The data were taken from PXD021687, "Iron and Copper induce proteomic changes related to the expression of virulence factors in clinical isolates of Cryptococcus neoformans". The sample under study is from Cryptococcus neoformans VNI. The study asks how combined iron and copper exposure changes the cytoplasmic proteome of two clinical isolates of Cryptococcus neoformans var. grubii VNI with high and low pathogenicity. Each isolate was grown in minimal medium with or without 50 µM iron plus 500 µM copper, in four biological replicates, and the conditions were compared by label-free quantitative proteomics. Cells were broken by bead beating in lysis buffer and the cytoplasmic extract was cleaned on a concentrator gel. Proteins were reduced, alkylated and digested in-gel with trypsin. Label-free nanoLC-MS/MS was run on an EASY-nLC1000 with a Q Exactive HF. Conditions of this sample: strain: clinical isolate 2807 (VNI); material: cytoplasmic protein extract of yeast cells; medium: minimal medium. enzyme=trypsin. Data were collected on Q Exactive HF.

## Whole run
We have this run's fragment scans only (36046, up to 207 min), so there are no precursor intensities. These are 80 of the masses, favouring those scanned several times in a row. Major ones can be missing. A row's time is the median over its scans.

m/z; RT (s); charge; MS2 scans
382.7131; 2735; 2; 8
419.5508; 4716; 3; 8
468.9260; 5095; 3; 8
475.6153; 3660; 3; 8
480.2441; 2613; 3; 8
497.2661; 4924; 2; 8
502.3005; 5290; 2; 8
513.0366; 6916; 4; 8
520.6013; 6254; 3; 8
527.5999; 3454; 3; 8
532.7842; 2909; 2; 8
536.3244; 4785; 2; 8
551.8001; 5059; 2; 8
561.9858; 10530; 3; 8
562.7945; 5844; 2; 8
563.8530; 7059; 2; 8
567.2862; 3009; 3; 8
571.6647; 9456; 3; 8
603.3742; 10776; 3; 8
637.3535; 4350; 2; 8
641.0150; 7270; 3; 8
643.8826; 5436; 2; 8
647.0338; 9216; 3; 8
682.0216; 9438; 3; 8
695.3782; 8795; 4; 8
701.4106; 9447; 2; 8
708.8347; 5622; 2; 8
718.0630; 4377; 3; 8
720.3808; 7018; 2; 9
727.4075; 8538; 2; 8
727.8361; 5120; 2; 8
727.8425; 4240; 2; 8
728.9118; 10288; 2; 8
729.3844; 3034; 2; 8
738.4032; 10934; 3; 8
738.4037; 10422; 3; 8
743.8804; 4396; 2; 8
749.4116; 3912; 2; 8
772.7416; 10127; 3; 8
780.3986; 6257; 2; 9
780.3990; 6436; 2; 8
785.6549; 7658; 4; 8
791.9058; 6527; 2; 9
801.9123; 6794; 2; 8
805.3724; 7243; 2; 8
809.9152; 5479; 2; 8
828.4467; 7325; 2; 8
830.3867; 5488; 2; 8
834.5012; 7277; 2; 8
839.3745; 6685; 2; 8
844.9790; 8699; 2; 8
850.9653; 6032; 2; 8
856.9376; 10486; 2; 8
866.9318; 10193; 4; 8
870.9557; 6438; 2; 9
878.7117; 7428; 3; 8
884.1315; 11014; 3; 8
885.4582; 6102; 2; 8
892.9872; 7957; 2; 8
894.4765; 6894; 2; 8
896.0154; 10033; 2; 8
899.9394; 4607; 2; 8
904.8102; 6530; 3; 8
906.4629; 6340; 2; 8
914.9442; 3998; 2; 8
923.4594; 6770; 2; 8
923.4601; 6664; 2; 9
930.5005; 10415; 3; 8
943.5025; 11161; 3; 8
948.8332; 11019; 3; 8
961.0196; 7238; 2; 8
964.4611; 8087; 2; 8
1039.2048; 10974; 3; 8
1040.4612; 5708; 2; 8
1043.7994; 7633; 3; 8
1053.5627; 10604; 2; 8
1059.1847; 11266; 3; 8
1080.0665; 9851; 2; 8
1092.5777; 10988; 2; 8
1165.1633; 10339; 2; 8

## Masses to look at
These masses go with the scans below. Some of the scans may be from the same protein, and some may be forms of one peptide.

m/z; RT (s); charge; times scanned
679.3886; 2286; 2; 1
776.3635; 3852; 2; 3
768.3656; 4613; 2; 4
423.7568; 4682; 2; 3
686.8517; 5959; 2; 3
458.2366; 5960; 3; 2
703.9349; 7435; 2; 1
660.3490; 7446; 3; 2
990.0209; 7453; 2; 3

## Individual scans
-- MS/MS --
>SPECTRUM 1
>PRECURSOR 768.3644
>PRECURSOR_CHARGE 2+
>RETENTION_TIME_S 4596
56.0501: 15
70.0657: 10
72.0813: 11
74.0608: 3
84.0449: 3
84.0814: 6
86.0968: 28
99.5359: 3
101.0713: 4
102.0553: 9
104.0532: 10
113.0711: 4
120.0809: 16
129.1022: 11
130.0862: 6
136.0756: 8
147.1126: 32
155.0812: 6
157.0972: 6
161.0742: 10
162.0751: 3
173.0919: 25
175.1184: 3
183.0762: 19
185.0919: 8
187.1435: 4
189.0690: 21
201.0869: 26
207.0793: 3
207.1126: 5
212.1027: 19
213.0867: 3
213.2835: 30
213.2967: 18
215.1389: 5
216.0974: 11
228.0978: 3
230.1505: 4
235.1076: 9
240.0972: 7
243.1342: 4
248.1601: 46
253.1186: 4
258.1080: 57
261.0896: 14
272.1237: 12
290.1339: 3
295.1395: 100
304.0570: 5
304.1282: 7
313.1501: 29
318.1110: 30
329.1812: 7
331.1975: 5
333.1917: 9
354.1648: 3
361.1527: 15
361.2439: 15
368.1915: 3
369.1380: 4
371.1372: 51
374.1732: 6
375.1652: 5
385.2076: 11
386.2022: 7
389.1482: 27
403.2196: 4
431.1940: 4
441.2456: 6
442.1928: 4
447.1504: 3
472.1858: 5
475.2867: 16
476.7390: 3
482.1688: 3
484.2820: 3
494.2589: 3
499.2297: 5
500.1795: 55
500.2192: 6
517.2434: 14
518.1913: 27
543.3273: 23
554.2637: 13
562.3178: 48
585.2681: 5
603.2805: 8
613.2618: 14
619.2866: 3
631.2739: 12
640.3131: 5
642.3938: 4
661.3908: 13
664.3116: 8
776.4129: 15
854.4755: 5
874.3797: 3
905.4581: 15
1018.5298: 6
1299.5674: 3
Peptide: EAGMEIEDVSNITK [secure, 99%]
Assignments: immonium V at 72.0813, immonium T at 74.0608, immonium E-H2O at 84.0449, immonium K-NH3 at 84.0814, immonium L/I at 86.0968, a1 at 102.0553, immonium M at 104.0532, y1-H2O at 129.1022, y1-NH3 at 130.0862, y1 at 147.1126, int GM-CO at 161.0742, a2 at 173.0919, b2-H2O at 183.0762, int IT-CO at 187.1435, int GM at 189.0690, b2 at 201.0869, int IT at 215.1389, y2-H2O at 230.1505, b3-H2O at 240.0972, int EI at 243.1342, y2 at 248.1601, b3 at 258.1080, int ME at 261.0896, int GME at 318.1110, int NIT at 329.1812, a4 at 361.1527, y3 at 361.2439, b4-H2O at 371.1372, int MEI at 374.1732, b4 at 389.1482, int GMEI at 431.1940, y4 at 475.2867, b5-H2O at 500.1795, b5 at 518.1913, y5 at 562.3178, a6 at 603.2805, b6-H2O at 613.2618, b6 at 631.2739, y6 at 661.3908, y7 at 776.4129, y8 at 905.4581

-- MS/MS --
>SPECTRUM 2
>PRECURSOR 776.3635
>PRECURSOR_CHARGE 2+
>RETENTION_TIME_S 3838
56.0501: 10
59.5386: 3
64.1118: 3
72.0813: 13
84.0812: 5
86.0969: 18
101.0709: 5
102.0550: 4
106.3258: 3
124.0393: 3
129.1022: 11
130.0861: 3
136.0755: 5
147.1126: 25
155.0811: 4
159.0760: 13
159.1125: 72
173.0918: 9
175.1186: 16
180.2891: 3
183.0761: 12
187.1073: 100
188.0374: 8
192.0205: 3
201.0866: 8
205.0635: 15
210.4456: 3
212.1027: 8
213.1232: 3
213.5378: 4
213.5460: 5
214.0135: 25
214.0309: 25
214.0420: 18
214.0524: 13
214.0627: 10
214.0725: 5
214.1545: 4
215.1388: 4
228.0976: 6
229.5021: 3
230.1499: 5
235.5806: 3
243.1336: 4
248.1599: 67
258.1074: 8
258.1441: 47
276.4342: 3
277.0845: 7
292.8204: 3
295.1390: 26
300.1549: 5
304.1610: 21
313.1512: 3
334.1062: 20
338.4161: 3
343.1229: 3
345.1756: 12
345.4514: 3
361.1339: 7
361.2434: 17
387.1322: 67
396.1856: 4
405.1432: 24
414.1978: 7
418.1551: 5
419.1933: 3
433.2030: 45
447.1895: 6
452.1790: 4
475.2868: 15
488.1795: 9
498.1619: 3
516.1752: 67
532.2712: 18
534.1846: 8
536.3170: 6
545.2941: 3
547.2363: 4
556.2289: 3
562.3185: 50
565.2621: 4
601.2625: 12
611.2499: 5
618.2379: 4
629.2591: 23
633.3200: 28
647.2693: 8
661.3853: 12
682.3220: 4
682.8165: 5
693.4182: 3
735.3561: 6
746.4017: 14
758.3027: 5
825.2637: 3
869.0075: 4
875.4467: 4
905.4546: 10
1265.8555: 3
Against scan 1, this peptide measures about 16.00 Da heavier. The peaks in common include scan 1's b3, y1, y2, y3, y4, y5, y6 and y8. Shifted by that mass: that scan's b4 to 405.1432, b5 to 534.1846, b6 to 647.2693.
Peptide: EAGM[Oxidation]EIEDVSNITK [secure, 99%]
Assignments: immonium V at 72.0813, immonium K-NH3 at 84.0812, immonium L/I at 86.0969, a1 at 102.0550, y1-H2O at 129.1022, y1-NH3 at 130.0861, y1 at 147.1126, a2 at 173.0918, b2-H2O at 183.0761, b2 at 201.0866, y2-H2O at 230.1499, y2 at 248.1599, b3 at 258.1074, int GM[Oxidation]E at 334.1062, y3 at 361.2434, b4-H2O at 387.1322, b4 at 405.1432, int GM[Oxidation]EI at 447.1895, y4 at 475.2868, b5-H2O at 516.1752, b5 at 534.1846, y5-NH3 at 545.2941, y5 at 562.3185, b6-H2O at 629.2591, b6 at 647.2693, y6 at 661.3853, b7-H2O at 758.3027, y8 at 905.4546

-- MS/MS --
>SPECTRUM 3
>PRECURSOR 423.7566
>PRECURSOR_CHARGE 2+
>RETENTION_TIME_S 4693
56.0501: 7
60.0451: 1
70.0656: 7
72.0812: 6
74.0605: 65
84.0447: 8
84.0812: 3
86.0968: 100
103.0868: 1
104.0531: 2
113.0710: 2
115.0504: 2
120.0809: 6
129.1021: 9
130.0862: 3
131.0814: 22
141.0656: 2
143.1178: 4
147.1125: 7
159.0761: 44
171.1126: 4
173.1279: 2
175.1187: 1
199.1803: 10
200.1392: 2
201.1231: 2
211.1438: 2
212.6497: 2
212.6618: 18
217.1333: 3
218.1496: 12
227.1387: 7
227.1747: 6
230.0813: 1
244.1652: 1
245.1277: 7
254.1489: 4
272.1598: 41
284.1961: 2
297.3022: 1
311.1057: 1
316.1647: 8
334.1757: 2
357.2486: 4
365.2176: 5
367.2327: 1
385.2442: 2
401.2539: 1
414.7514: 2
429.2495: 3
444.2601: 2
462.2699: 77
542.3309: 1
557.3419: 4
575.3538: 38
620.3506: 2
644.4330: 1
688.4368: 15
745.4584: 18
Peptide: TGLLPFAK [secure, 99%]
Assignments: immonium P at 70.0656, a1 at 74.0605, immonium K-NH3 at 84.0812, immonium L/I at 86.0968, immonium F at 120.0809, y1-H2O at 129.1021, y1-NH3 at 130.0862, a2 at 131.0814, b2-H2O at 141.0656, int GL-CO at 143.1178, y1 at 147.1125, b2 at 159.0761, int GL at 171.1126, int LL-CO at 199.1803, y2-H2O at 200.1392, y2-NH3 at 201.1231, int LP at 211.1438, int PF-CO at 217.1333, y2 at 218.1496, int LL at 227.1747, a3 at 244.1652, int PF at 245.1277, b3-H2O at 254.1489, b3 at 272.1598, int GLL at 284.1961, int PFA at 316.1647, a4 at 357.2486, y3 at 365.2176, b4-H2O at 367.2327, b4 at 385.2442, prec-H2O++ at 414.7514, int LPFA at 429.2495, y4-H2O at 444.2601, y4 at 462.2699, y5 at 575.3538, y6 at 688.4368, y7 at 745.4584

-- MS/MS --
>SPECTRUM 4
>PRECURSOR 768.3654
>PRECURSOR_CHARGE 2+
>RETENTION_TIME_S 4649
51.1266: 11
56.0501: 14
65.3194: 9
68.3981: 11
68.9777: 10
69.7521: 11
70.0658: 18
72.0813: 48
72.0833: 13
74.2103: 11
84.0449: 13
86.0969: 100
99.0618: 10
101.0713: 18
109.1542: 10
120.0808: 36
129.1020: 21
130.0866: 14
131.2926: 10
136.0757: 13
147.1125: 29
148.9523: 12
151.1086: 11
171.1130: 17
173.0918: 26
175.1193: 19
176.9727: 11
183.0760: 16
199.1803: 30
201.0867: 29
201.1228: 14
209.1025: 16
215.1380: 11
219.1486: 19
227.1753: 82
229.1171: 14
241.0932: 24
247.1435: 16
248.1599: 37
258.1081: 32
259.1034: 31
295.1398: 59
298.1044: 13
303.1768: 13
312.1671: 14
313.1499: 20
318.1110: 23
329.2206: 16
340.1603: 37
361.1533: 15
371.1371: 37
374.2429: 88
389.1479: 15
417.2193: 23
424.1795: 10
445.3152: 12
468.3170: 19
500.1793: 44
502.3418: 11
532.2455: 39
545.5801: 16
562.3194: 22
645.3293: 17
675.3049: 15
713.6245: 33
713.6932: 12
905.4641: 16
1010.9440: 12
The same precursor as scan 1. Shared peaks include that scan's b2, b3, b4, y1, y2, y5 and y8.
Peptide: EAGMEIEDVSNITK [secure, 99%]
Assignments: immonium V at 72.0813, immonium E-H2O at 84.0449, immonium L/I at 86.0969, y1-H2O at 129.1020, y1-NH3 at 130.0866, y1 at 147.1125, a2 at 173.0918, b2-H2O at 183.0760, b2 at 201.0867, y2 at 248.1599, b3 at 258.1081, int GME at 318.1110, a4 at 361.1533, b4-H2O at 371.1371, b4 at 389.1479, b5-H2O at 500.1793, y5 at 562.3194, y8 at 905.4641

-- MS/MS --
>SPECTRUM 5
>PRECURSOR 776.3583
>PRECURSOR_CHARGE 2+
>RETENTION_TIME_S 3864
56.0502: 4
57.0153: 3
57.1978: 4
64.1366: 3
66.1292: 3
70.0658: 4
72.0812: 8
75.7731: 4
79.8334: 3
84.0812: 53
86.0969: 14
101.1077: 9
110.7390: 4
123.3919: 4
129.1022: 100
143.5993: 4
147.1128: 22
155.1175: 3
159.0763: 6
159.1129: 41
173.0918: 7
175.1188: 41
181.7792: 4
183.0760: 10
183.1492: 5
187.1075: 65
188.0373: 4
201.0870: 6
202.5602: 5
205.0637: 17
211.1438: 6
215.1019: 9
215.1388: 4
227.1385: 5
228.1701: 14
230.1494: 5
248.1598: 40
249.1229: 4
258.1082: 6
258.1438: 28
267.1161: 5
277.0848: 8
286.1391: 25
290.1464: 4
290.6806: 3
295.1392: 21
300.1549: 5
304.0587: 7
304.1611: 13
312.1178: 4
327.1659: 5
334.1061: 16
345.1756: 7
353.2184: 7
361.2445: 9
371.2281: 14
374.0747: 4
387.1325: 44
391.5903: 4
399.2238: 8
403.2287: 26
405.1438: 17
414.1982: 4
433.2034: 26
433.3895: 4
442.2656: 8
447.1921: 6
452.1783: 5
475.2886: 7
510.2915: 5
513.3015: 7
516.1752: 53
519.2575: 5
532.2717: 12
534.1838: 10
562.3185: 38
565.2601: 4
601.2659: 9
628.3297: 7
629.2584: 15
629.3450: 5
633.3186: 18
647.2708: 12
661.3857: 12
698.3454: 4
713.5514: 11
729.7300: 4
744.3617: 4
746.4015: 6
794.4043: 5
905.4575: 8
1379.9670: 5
The same precursor as scan 2 and at about the same time. The peaks in common include that scan's b6, y1, y2, y3, y4, y5, y6 and y8.
Peptide: EAGM[Oxidation]EIEDVSNITK [probable, 90%]
Assignments: immonium V at 72.0812, immonium K-NH3 at 84.0812, immonium L/I at 86.0969, immonium K at 101.1077, y1-H2O at 129.1022, y1 at 147.1128, a2 at 173.0918, b2-H2O at 183.0760, b2 at 201.0870, y2-H2O at 230.1494, y2 at 248.1598, b3 at 258.1082, int GM[Oxidation]E at 334.1061, y3 at 361.2445, b4-H2O at 387.1325, b4 at 405.1438, int GM[Oxidation]EI at 447.1921, y4 at 475.2886, b5-H2O at 516.1752, b5 at 534.1838, y5 at 562.3185, b6-H2O at 629.2584, b6 at 647.2708, y6 at 661.3857, prec-CH4SO++ at 744.3617, y8 at 905.4575

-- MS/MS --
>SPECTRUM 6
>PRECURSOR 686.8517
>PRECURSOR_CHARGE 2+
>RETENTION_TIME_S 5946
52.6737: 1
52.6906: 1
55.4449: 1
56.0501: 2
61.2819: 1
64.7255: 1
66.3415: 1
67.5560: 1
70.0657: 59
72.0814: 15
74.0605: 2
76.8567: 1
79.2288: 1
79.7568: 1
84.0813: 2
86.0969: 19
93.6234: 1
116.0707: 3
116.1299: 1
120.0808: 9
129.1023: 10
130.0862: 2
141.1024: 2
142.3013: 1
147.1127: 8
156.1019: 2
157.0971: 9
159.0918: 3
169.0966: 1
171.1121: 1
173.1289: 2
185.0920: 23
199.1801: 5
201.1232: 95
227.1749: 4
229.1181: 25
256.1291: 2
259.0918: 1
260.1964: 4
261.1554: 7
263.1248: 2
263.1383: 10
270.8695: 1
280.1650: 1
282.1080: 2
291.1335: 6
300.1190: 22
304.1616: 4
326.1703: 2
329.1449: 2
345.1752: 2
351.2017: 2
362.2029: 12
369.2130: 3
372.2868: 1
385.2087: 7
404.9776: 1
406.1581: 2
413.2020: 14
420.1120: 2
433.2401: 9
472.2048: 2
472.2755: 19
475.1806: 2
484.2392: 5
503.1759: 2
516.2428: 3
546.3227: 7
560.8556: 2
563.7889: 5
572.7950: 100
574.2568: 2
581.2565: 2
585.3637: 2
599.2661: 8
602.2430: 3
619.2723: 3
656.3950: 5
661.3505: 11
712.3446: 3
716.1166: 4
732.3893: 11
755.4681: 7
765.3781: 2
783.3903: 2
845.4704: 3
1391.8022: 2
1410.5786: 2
Peptide: DIPSDLADLATNK [secure, 99%]
Assignments: immonium P at 70.0657, immonium T at 74.0605, immonium K-NH3 at 84.0813, immonium L/I at 86.0969, y1-H2O at 129.1023, y1-NH3 at 130.0862, y1 at 147.1127, int PS-CO at 157.0971, int PS at 185.0920, a2 at 201.1232, b2 at 229.1181, y2 at 261.1554, int PSD-H2O at 282.1080, int PSD at 300.1190, b3 at 326.1703, y3-NH3 at 345.1752, y3 at 362.2029, a4 at 385.2087, b4 at 413.2020, y4 at 433.2401, int PSDLA at 484.2392, y5 at 546.3227, y11-H2O++ at 563.7889, y11++ at 572.7950, int PSDLAD at 599.2661, y6 at 661.3505, b7 at 712.3446, y7 at 732.3893, y8 at 845.4704

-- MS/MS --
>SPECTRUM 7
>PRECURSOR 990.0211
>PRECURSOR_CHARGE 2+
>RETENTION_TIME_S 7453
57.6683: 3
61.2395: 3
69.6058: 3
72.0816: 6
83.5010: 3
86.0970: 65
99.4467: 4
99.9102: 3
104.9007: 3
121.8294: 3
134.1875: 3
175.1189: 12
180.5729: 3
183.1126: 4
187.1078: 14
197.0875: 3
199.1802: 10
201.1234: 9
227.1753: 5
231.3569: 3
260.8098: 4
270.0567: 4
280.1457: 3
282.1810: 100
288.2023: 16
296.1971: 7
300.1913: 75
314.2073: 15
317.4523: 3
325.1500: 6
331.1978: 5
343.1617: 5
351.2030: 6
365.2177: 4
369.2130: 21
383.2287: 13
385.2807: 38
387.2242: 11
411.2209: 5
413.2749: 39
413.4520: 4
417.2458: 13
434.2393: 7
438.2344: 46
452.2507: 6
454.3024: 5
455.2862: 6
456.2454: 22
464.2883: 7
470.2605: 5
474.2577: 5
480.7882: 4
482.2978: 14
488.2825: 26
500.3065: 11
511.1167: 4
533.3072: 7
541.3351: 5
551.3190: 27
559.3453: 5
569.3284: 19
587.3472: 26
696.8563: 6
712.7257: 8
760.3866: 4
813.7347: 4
Peptide: VSIISSPSDYETIVAELR [secure, 99%]
Assignments: immonium V at 72.0816, immonium L/I at 86.0970, y1 at 175.1189, int SI-H2O at 183.1126, b2 at 187.1078, int II-CO at 199.1802, int SI at 201.1234, int II at 227.1753, b3-H2O at 282.1810, y2 at 288.2023, int SII-H2O at 296.1971, b3 at 300.1913, int SII at 314.2073, a4 at 385.2807, b4 at 413.2749, y3 at 417.2458, b5-H2O at 482.2978, y4 at 488.2825, b5 at 500.3065, a6 at 559.3453, b6-H2O at 569.3284, b6 at 587.3472, y12++ at 696.8563

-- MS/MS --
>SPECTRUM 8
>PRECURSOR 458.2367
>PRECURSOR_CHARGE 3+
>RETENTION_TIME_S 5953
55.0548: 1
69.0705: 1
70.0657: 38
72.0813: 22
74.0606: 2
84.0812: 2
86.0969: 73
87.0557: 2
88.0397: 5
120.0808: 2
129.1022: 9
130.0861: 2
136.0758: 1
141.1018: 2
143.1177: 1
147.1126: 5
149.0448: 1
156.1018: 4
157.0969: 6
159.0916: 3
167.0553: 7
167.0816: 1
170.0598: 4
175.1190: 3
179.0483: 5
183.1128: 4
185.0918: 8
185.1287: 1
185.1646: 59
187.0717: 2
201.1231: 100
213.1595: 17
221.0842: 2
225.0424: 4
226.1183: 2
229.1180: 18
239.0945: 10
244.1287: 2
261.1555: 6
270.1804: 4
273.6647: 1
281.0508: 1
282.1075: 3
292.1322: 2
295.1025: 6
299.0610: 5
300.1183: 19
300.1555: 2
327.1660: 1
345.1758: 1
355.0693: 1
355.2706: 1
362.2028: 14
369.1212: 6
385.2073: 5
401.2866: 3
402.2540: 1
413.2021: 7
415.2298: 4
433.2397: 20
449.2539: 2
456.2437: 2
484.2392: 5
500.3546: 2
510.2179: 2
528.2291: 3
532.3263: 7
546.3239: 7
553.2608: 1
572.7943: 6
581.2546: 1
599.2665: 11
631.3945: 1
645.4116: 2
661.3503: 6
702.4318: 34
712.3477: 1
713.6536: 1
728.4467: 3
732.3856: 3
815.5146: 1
Same neutral mass as scan 6, at another charge and at about the same time. Shared peaks include scan 6's y1, y2, y3, y4, y5, y6, y7 and y11++.
Peptide: DIPSDLADLATNK [secure, 99%]
Assignments: immonium P at 70.0657, y1++ at 74.0606, immonium K-NH3 at 84.0812, immonium L/I at 86.0969, immonium N at 87.0557, a1 at 88.0397, y1-H2O at 129.1022, y1-NH3 at 130.0861, y1 at 147.1126, int PS-CO at 157.0969, int PS-H2O at 167.0816, int PS at 185.0918, int LA at 185.1287, int AD at 187.0717, a2 at 201.1231, b2 at 229.1180, y2-NH3 at 244.1287, y2 at 261.1555, y5++ at 273.6647, int PSD-H2O at 282.1075, int PSD at 300.1183, int DLA at 300.1555, y3-NH3 at 345.1758, y3 at 362.2028, a4 at 385.2073, b4 at 413.2021, y4-H2O at 415.2298, y4 at 433.2397, int PSDLA at 484.2392, b5-H2O at 510.2179, b5 at 528.2291, y5 at 546.3239, y11++ at 572.7943, int PSDLAD at 599.2665, y6 at 661.3503, b7 at 712.3477, y7 at 732.3856
Likely co-fragmented peptide: VIGLMLLR [z=2] - y1 at 175.1190, b2 at 213.1595, b3 at 270.1804, y3 at 401.2866, y4 at 532.3263, y5 at 645.4116, y6 at 702.4318, y7 at 815.5146

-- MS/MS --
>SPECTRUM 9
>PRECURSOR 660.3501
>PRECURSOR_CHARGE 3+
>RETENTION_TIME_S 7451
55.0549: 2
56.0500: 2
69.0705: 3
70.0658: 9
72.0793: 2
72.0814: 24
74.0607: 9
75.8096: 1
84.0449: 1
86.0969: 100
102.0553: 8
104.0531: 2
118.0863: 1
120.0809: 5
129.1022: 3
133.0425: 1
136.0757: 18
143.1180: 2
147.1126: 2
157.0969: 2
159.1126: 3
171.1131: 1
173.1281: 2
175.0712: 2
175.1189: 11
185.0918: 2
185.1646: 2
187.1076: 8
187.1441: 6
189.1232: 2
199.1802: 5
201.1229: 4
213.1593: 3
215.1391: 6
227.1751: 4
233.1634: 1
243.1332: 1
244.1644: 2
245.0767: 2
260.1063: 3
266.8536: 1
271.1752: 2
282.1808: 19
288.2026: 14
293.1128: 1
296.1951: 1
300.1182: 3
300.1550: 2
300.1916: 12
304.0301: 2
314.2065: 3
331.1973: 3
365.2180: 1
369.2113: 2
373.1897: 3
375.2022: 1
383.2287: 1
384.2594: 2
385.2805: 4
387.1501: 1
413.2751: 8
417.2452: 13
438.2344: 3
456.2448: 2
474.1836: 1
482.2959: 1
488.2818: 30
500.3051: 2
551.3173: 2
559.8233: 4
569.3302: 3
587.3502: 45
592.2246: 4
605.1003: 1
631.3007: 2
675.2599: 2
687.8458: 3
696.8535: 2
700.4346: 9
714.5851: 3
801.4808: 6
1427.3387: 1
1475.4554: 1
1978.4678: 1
The same neutral mass as scan 7, in a different charge state and at about the same time. Recurring here: that scan's b3, b4, b5, y1, y2, y3, y4 and y12++.
Peptide: VSIISSPSDYETIVAELR [secure, 99%]
Assignments: immonium P at 70.0658, immonium V at 72.0814, immonium T at 74.0607, immonium E-H2O at 84.0449, immonium L/I at 86.0969, immonium E at 102.0553, immonium Y at 136.0757, int VA-CO at 143.1180, int SP-CO at 157.0969, a2 at 159.1126, int VA at 171.1131, int SI-CO at 173.1281, int SS at 175.0712, y1 at 175.1189, int SP at 185.0918, int IV-CO at 185.1646, b2 at 187.1076, int TI-CO at 187.1441, int II-CO at 199.1802, int SI at 201.1229, int IV at 213.1593, int TI at 215.1391, int II at 227.1751, int EL at 243.1332, y2-NH3 at 271.1752, b3-H2O at 282.1808, y2 at 288.2026, int YE at 293.1128, int SII-H2O at 296.1951, int PSD at 300.1182, int VAE at 300.1550, b3 at 300.1916, int SII at 314.2065, a4 at 385.2805, int SPSD at 387.1501, b4 at 413.2751, y3 at 417.2452, b5-H2O at 482.2959, y4 at 488.2818, b5 at 500.3051, b6-H2O at 569.3302, int PSDYE at 592.2246, y12-H2O++ at 687.8458, y12++ at 696.8535, y6 at 700.4346, y7 at 801.4808

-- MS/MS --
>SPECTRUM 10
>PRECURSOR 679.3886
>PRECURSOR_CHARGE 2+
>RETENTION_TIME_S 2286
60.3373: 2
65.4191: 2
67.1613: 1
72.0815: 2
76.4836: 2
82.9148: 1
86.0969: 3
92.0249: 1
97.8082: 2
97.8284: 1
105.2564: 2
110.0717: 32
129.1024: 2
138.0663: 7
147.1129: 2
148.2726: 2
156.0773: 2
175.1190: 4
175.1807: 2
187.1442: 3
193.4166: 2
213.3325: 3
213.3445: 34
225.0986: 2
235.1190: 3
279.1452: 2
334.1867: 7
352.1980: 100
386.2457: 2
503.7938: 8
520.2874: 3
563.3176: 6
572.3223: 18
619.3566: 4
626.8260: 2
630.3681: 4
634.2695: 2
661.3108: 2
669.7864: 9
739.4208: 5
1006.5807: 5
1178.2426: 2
Peptide: TLHPAVHGGILSR [probable, 90%]
Assignments: immonium V at 72.0815, immonium L/I at 86.0969, immonium H at 110.0717, y1 at 175.1190, a2 at 187.1442, int HP at 235.1190, b3-H2O at 334.1867, b3 at 352.1980, y10++ at 503.7938, b5 at 520.2874, y11-H2O++ at 563.3176, y11++ at 572.3223, b6 at 619.3566, y7 at 739.4208, y10 at 1006.5807

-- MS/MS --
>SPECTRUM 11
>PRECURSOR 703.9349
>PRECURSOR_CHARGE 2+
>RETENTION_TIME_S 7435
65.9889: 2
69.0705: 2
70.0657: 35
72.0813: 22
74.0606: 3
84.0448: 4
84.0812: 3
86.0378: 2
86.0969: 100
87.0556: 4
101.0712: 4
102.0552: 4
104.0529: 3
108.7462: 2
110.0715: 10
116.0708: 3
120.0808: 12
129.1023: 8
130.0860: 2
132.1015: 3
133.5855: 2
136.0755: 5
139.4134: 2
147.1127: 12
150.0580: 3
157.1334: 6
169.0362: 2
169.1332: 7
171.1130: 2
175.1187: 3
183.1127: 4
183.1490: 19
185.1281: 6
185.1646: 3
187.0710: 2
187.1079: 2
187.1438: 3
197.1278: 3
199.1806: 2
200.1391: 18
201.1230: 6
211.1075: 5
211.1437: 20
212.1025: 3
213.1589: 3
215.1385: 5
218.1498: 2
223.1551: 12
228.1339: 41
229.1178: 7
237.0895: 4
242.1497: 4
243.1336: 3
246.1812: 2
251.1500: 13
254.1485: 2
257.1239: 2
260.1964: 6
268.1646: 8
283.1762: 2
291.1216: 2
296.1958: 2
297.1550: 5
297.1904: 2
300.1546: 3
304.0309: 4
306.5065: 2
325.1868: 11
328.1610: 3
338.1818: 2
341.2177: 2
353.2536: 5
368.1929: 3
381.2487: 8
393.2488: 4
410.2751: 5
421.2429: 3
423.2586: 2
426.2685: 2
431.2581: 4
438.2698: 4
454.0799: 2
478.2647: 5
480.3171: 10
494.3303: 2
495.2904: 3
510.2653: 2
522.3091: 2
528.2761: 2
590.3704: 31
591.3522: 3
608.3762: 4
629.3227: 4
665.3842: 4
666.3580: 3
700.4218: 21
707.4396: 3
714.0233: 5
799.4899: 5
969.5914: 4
Peptide: LNPLGLVPTLEIK [secure, 99%]
Assignments: immonium P at 70.0657, immonium V at 72.0813, immonium T at 74.0606, immonium E-H2O at 84.0448, immonium K-NH3 at 84.0812, immonium L/I at 86.0969, immonium N at 87.0556, immonium E at 102.0552, y1-H2O at 129.1023, y1-NH3 at 130.0860, y1 at 147.1127, int VP-CO at 169.1332, int LG at 171.1130, int PL-CO at 183.1490, int LV-CO at 185.1646, int TL-CO at 187.1438, int VP at 197.1278, a2 at 200.1391, b2-NH3 at 211.1075, int PL at 211.1437, int NP at 212.1025, int LV at 213.1589, int TL at 215.1385, b2 at 228.1339, int LE at 243.1336, y2 at 260.1964, int PLG at 268.1646, a3 at 297.1904, b3 at 325.1868, int PLGL at 381.2487, a4 at 410.2751, b4-NH3 at 421.2429, b4 at 438.2698, b5-NH3 at 478.2647, int PLGLV at 480.3171, b5 at 495.2904, y11++ at 590.3704, b6-NH3 at 591.3522, b6 at 608.3762, y6 at 700.4218, b7 at 707.4396, y7 at 799.4899, y9 at 969.5914

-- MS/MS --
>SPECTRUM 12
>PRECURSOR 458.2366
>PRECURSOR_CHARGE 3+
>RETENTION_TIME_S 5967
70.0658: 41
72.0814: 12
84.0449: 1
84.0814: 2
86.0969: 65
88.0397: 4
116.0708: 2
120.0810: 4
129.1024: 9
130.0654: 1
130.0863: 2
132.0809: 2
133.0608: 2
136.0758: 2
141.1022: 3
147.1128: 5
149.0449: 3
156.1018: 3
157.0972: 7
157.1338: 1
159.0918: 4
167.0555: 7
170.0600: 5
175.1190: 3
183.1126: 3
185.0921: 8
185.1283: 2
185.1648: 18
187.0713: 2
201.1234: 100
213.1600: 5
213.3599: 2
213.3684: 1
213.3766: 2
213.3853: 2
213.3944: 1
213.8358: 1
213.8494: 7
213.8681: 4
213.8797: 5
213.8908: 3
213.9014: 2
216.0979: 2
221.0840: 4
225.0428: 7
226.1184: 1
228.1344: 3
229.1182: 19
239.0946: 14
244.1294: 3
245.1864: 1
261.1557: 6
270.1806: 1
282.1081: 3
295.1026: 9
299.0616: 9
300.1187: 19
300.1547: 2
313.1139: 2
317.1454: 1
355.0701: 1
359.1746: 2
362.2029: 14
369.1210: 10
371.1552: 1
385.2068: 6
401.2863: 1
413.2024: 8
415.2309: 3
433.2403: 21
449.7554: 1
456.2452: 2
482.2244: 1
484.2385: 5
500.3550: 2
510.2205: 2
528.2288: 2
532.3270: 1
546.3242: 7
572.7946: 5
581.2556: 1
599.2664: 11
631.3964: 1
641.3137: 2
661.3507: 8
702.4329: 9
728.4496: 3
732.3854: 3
The same precursor as scan 8 and at about the same time. Recurring here: scan 8's y1, y2, y3, y4, y5, y6, y7 and y11++.
Peptide: DIPSDLADLATNK [secure, 99%]
Assignments: immonium P at 70.0658, immonium K-NH3 at 84.0814, immonium L/I at 86.0969, a1 at 88.0397, y1-H2O at 129.1024, y1-NH3 at 130.0863, y1 at 147.1128, int PS-CO at 157.0972, int LA-CO at 157.1338, int PS at 185.0921, int LA at 185.1283, int AD at 187.0713, a2 at 201.1234, int TN at 216.0979, b2 at 229.1182, y2-NH3 at 244.1294, y2 at 261.1557, int PSD-H2O at 282.1081, int PSD at 300.1187, int DLA at 300.1547, y3 at 362.2029, a4 at 385.2068, b4 at 413.2024, y4-H2O at 415.2309, y4 at 433.2403, int PSDLA at 484.2385, b5-H2O at 510.2205, b5 at 528.2288, y5 at 546.3242, y11++ at 572.7946, int PSDLAD at 599.2664, b6 at 641.3137, y6 at 661.3507, y7 at 732.3854
Likely co-fragmented peptide: VIGLMLLR [z=2] - y1 at 175.1190, b2 at 213.1600, b3 at 270.1806, y3 at 401.2863, y4 at 532.3270, y6 at 702.4329

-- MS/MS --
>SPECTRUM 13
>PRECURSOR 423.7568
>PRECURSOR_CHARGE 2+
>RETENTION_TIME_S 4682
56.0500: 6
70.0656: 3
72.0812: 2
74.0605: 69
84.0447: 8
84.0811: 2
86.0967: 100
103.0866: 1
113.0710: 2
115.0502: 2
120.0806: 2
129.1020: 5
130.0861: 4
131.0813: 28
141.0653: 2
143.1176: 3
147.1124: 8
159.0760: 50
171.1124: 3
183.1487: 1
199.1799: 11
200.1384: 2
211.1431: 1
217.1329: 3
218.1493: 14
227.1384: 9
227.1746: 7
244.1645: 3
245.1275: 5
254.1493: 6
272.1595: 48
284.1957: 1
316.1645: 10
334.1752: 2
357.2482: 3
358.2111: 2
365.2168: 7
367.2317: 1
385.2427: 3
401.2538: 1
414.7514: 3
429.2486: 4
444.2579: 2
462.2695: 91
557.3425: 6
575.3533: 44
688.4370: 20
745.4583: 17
The same precursor as scan 3 and at about the same time. Recurring here: that scan's b4, y1, y2, y3, y4, y5, y6 and y7.
Peptide: TGLLPFAK [secure, 99%]
Assignments: immonium P at 70.0656, a1 at 74.0605, immonium K-NH3 at 84.0811, immonium L/I at 86.0967, immonium F at 120.0806, y1-H2O at 129.1020, y1-NH3 at 130.0861, a2 at 131.0813, b2-H2O at 141.0653, int GL-CO at 143.1176, y1 at 147.1124, b2 at 159.0760, int GL at 171.1124, int LP-CO at 183.1487, int LL-CO at 199.1799, y2-H2O at 200.1384, int LP at 211.1431, int PF-CO at 217.1329, y2 at 218.1493, int LL at 227.1746, a3 at 244.1645, int PF at 245.1275, b3-H2O at 254.1493, b3 at 272.1595, int GLL at 284.1957, int PFA at 316.1645, a4 at 357.2482, int LPF at 358.2111, y3 at 365.2168, b4-H2O at 367.2317, b4 at 385.2427, prec-H2O++ at 414.7514, int LPFA at 429.2486, y4-H2O at 444.2579, y4 at 462.2695, y5 at 575.3533, y6 at 688.4370, y7 at 745.4583

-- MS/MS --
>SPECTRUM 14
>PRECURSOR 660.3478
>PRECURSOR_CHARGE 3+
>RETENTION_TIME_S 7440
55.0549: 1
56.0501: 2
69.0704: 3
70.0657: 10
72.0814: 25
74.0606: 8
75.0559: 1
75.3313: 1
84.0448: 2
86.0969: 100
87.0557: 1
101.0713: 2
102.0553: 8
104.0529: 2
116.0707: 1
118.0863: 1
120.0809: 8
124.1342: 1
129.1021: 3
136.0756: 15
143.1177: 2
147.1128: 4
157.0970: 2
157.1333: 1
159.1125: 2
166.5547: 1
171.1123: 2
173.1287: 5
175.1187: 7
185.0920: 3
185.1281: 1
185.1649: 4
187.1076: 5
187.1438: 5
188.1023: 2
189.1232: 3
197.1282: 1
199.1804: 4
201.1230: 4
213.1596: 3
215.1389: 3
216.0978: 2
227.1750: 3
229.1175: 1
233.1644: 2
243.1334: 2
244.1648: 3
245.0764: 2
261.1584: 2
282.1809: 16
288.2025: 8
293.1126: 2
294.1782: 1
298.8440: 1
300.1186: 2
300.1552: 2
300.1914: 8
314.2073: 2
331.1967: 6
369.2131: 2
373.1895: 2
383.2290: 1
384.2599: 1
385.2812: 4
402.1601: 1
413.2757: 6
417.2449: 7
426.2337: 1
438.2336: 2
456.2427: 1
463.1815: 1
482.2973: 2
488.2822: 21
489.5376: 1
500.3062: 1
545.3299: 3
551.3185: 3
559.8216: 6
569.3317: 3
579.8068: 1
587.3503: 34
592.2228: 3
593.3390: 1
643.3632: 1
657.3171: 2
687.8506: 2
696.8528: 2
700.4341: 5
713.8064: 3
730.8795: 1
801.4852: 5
Same neutral mass as scan 7, at another charge and at about the same time. The peaks in common include scan 7's b3, b4, b5, y1, y2, y3, y4 and y12++.
Peptide: VSIISSPSDYETIVAELR [secure, 99%]
Assignments: immonium P at 70.0657, immonium V at 72.0814, immonium T at 74.0606, immonium E-H2O at 84.0448, immonium L/I at 86.0969, immonium E at 102.0553, immonium Y at 136.0756, int VA-CO at 143.1177, int SP-CO at 157.0970, a2 at 159.1125, int VA at 171.1123, int SI-CO at 173.1287, y1 at 175.1187, int SP at 185.0920, int IV-CO at 185.1649, b2 at 187.1076, int TI-CO at 187.1438, int TI-H2O at 197.1282, int II-CO at 199.1804, int SI at 201.1230, int IV at 213.1596, int TI at 215.1389, int II at 227.1750, int EL at 243.1334, b3-H2O at 282.1809, y2 at 288.2025, int YE at 293.1126, y5++ at 294.1782, int PSD at 300.1186, int VAE at 300.1552, b3 at 300.1914, int SII at 314.2073, a4 at 385.2812, b4 at 413.2757, y3 at 417.2449, int PSDY at 463.1815, b5-H2O at 482.2973, y4 at 488.2822, b5 at 500.3062, b6-H2O at 569.3317, int PSDYE at 592.2228, y12-H2O++ at 687.8506, y12++ at 696.8528, y6 at 700.4341, y7 at 801.4852

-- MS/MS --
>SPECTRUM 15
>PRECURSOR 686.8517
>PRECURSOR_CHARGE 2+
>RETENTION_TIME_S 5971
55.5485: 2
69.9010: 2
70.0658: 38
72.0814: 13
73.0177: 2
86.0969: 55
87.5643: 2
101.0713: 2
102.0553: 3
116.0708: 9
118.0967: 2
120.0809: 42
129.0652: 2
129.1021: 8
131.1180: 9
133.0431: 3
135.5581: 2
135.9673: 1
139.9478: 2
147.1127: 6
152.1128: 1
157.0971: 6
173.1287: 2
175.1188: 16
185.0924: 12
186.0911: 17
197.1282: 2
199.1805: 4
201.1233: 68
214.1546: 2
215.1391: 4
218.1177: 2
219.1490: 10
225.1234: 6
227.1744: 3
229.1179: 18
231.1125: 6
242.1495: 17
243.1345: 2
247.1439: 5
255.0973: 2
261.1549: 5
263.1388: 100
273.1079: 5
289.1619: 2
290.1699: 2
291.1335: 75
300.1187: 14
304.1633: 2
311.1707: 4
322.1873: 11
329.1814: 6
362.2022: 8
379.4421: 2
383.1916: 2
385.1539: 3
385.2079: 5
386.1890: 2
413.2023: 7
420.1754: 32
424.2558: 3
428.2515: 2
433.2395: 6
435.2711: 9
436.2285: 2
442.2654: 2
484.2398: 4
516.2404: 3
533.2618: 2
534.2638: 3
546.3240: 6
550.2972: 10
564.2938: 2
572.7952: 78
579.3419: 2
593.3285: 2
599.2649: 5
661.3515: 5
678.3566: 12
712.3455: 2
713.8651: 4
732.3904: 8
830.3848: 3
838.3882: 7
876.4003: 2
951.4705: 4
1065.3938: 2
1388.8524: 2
The same precursor as scan 6 and at about the same time. Shared peaks include that scan's y1, y2, y3, y4, y5, y6, y7 and y11++.
Peptide: DIPSDLADLATNK [secure, 99%]
Assignments: immonium P at 70.0658, immonium L/I at 86.0969, y1-H2O at 129.1021, y1 at 147.1127, a2 at 201.1233, b2 at 229.1179, y2 at 261.1549, int PSD at 300.1187, y3 at 362.2022, a4 at 385.2079, b4 at 413.2023, y4 at 433.2395, int PSDLA at 484.2398, y5 at 546.3240, y11++ at 572.7952, int PSDLAD at 599.2649, y6 at 661.3515, b7 at 712.3455, y7 at 732.3904

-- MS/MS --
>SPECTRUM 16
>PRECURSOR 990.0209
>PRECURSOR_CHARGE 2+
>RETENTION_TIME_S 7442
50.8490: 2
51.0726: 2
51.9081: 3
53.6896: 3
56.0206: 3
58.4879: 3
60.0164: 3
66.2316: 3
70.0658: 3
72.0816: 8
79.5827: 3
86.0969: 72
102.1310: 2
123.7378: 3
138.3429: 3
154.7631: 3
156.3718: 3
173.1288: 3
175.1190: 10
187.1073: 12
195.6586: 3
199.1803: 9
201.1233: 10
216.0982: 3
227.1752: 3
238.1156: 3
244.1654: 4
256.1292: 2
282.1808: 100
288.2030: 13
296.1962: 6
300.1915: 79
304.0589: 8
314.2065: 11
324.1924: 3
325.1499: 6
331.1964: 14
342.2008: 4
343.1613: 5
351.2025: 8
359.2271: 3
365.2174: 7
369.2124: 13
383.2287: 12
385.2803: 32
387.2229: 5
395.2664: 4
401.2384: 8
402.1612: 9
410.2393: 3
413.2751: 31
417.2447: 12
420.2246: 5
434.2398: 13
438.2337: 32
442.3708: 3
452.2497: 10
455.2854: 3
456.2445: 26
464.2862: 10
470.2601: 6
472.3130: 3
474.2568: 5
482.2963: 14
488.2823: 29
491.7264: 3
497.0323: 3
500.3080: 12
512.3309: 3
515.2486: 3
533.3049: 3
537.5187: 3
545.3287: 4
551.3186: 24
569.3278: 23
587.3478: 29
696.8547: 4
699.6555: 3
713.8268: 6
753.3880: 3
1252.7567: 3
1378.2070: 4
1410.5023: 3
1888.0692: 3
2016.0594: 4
Same precursor as scan 7 and at about the same time. Recurring here: that scan's b3, b4, b5, y1, y2, y3, y4 and y12++.
Peptide: VSIISSPSDYETIVAELR [secure, 99%]
Assignments: immonium P at 70.0658, immonium V at 72.0816, immonium L/I at 86.0969, int SI-CO at 173.1288, y1 at 175.1190, b2 at 187.1073, int II-CO at 199.1803, int SI at 201.1233, int II at 227.1752, b3-H2O at 282.1808, y2 at 288.2030, int SII-H2O at 296.1962, b3 at 300.1915, int SII at 314.2065, a4 at 385.2803, b4-H2O at 395.2664, int SIIS at 401.2384, b4 at 413.2751, y3 at 417.2447, a5 at 472.3130, b5-H2O at 482.2963, y4 at 488.2823, b5 at 500.3080, b6-H2O at 569.3278, y12++ at 696.8547

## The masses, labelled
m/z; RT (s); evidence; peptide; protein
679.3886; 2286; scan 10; TLHPAVHGGILSR; ADE16
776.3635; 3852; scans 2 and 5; EAGM[Oxidation]EIEDVSNITK; ADE16
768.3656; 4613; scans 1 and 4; EAGMEIEDVSNITK; ADE16
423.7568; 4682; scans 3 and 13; TGLLPFAK; ADE16
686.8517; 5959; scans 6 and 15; DIPSDLADLATNK; ADE16
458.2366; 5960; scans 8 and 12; DIPSDLADLATNK; ADE16
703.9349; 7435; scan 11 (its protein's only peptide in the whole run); LNPLGLVPTLEIK; Glutathione S-transferase (J9VYH5) (rests on one peptide)
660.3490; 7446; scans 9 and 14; VSIISSPSDYETIVAELR; ADE16
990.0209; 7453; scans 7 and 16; VSIISSPSDYETIVAELR; ADE16

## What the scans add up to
- Scans 1, 2, 3, 4, 5, 6, 7, 8, 9, 10, 12, 13, 14, 15 and 16: 5 peptides of Bifunctional purine biosynthesis protein ADE16 (ADE16, J9VJP1). These scans cover residues 16-23, 44-57, 68-93 and 143-160 of its 605 residues.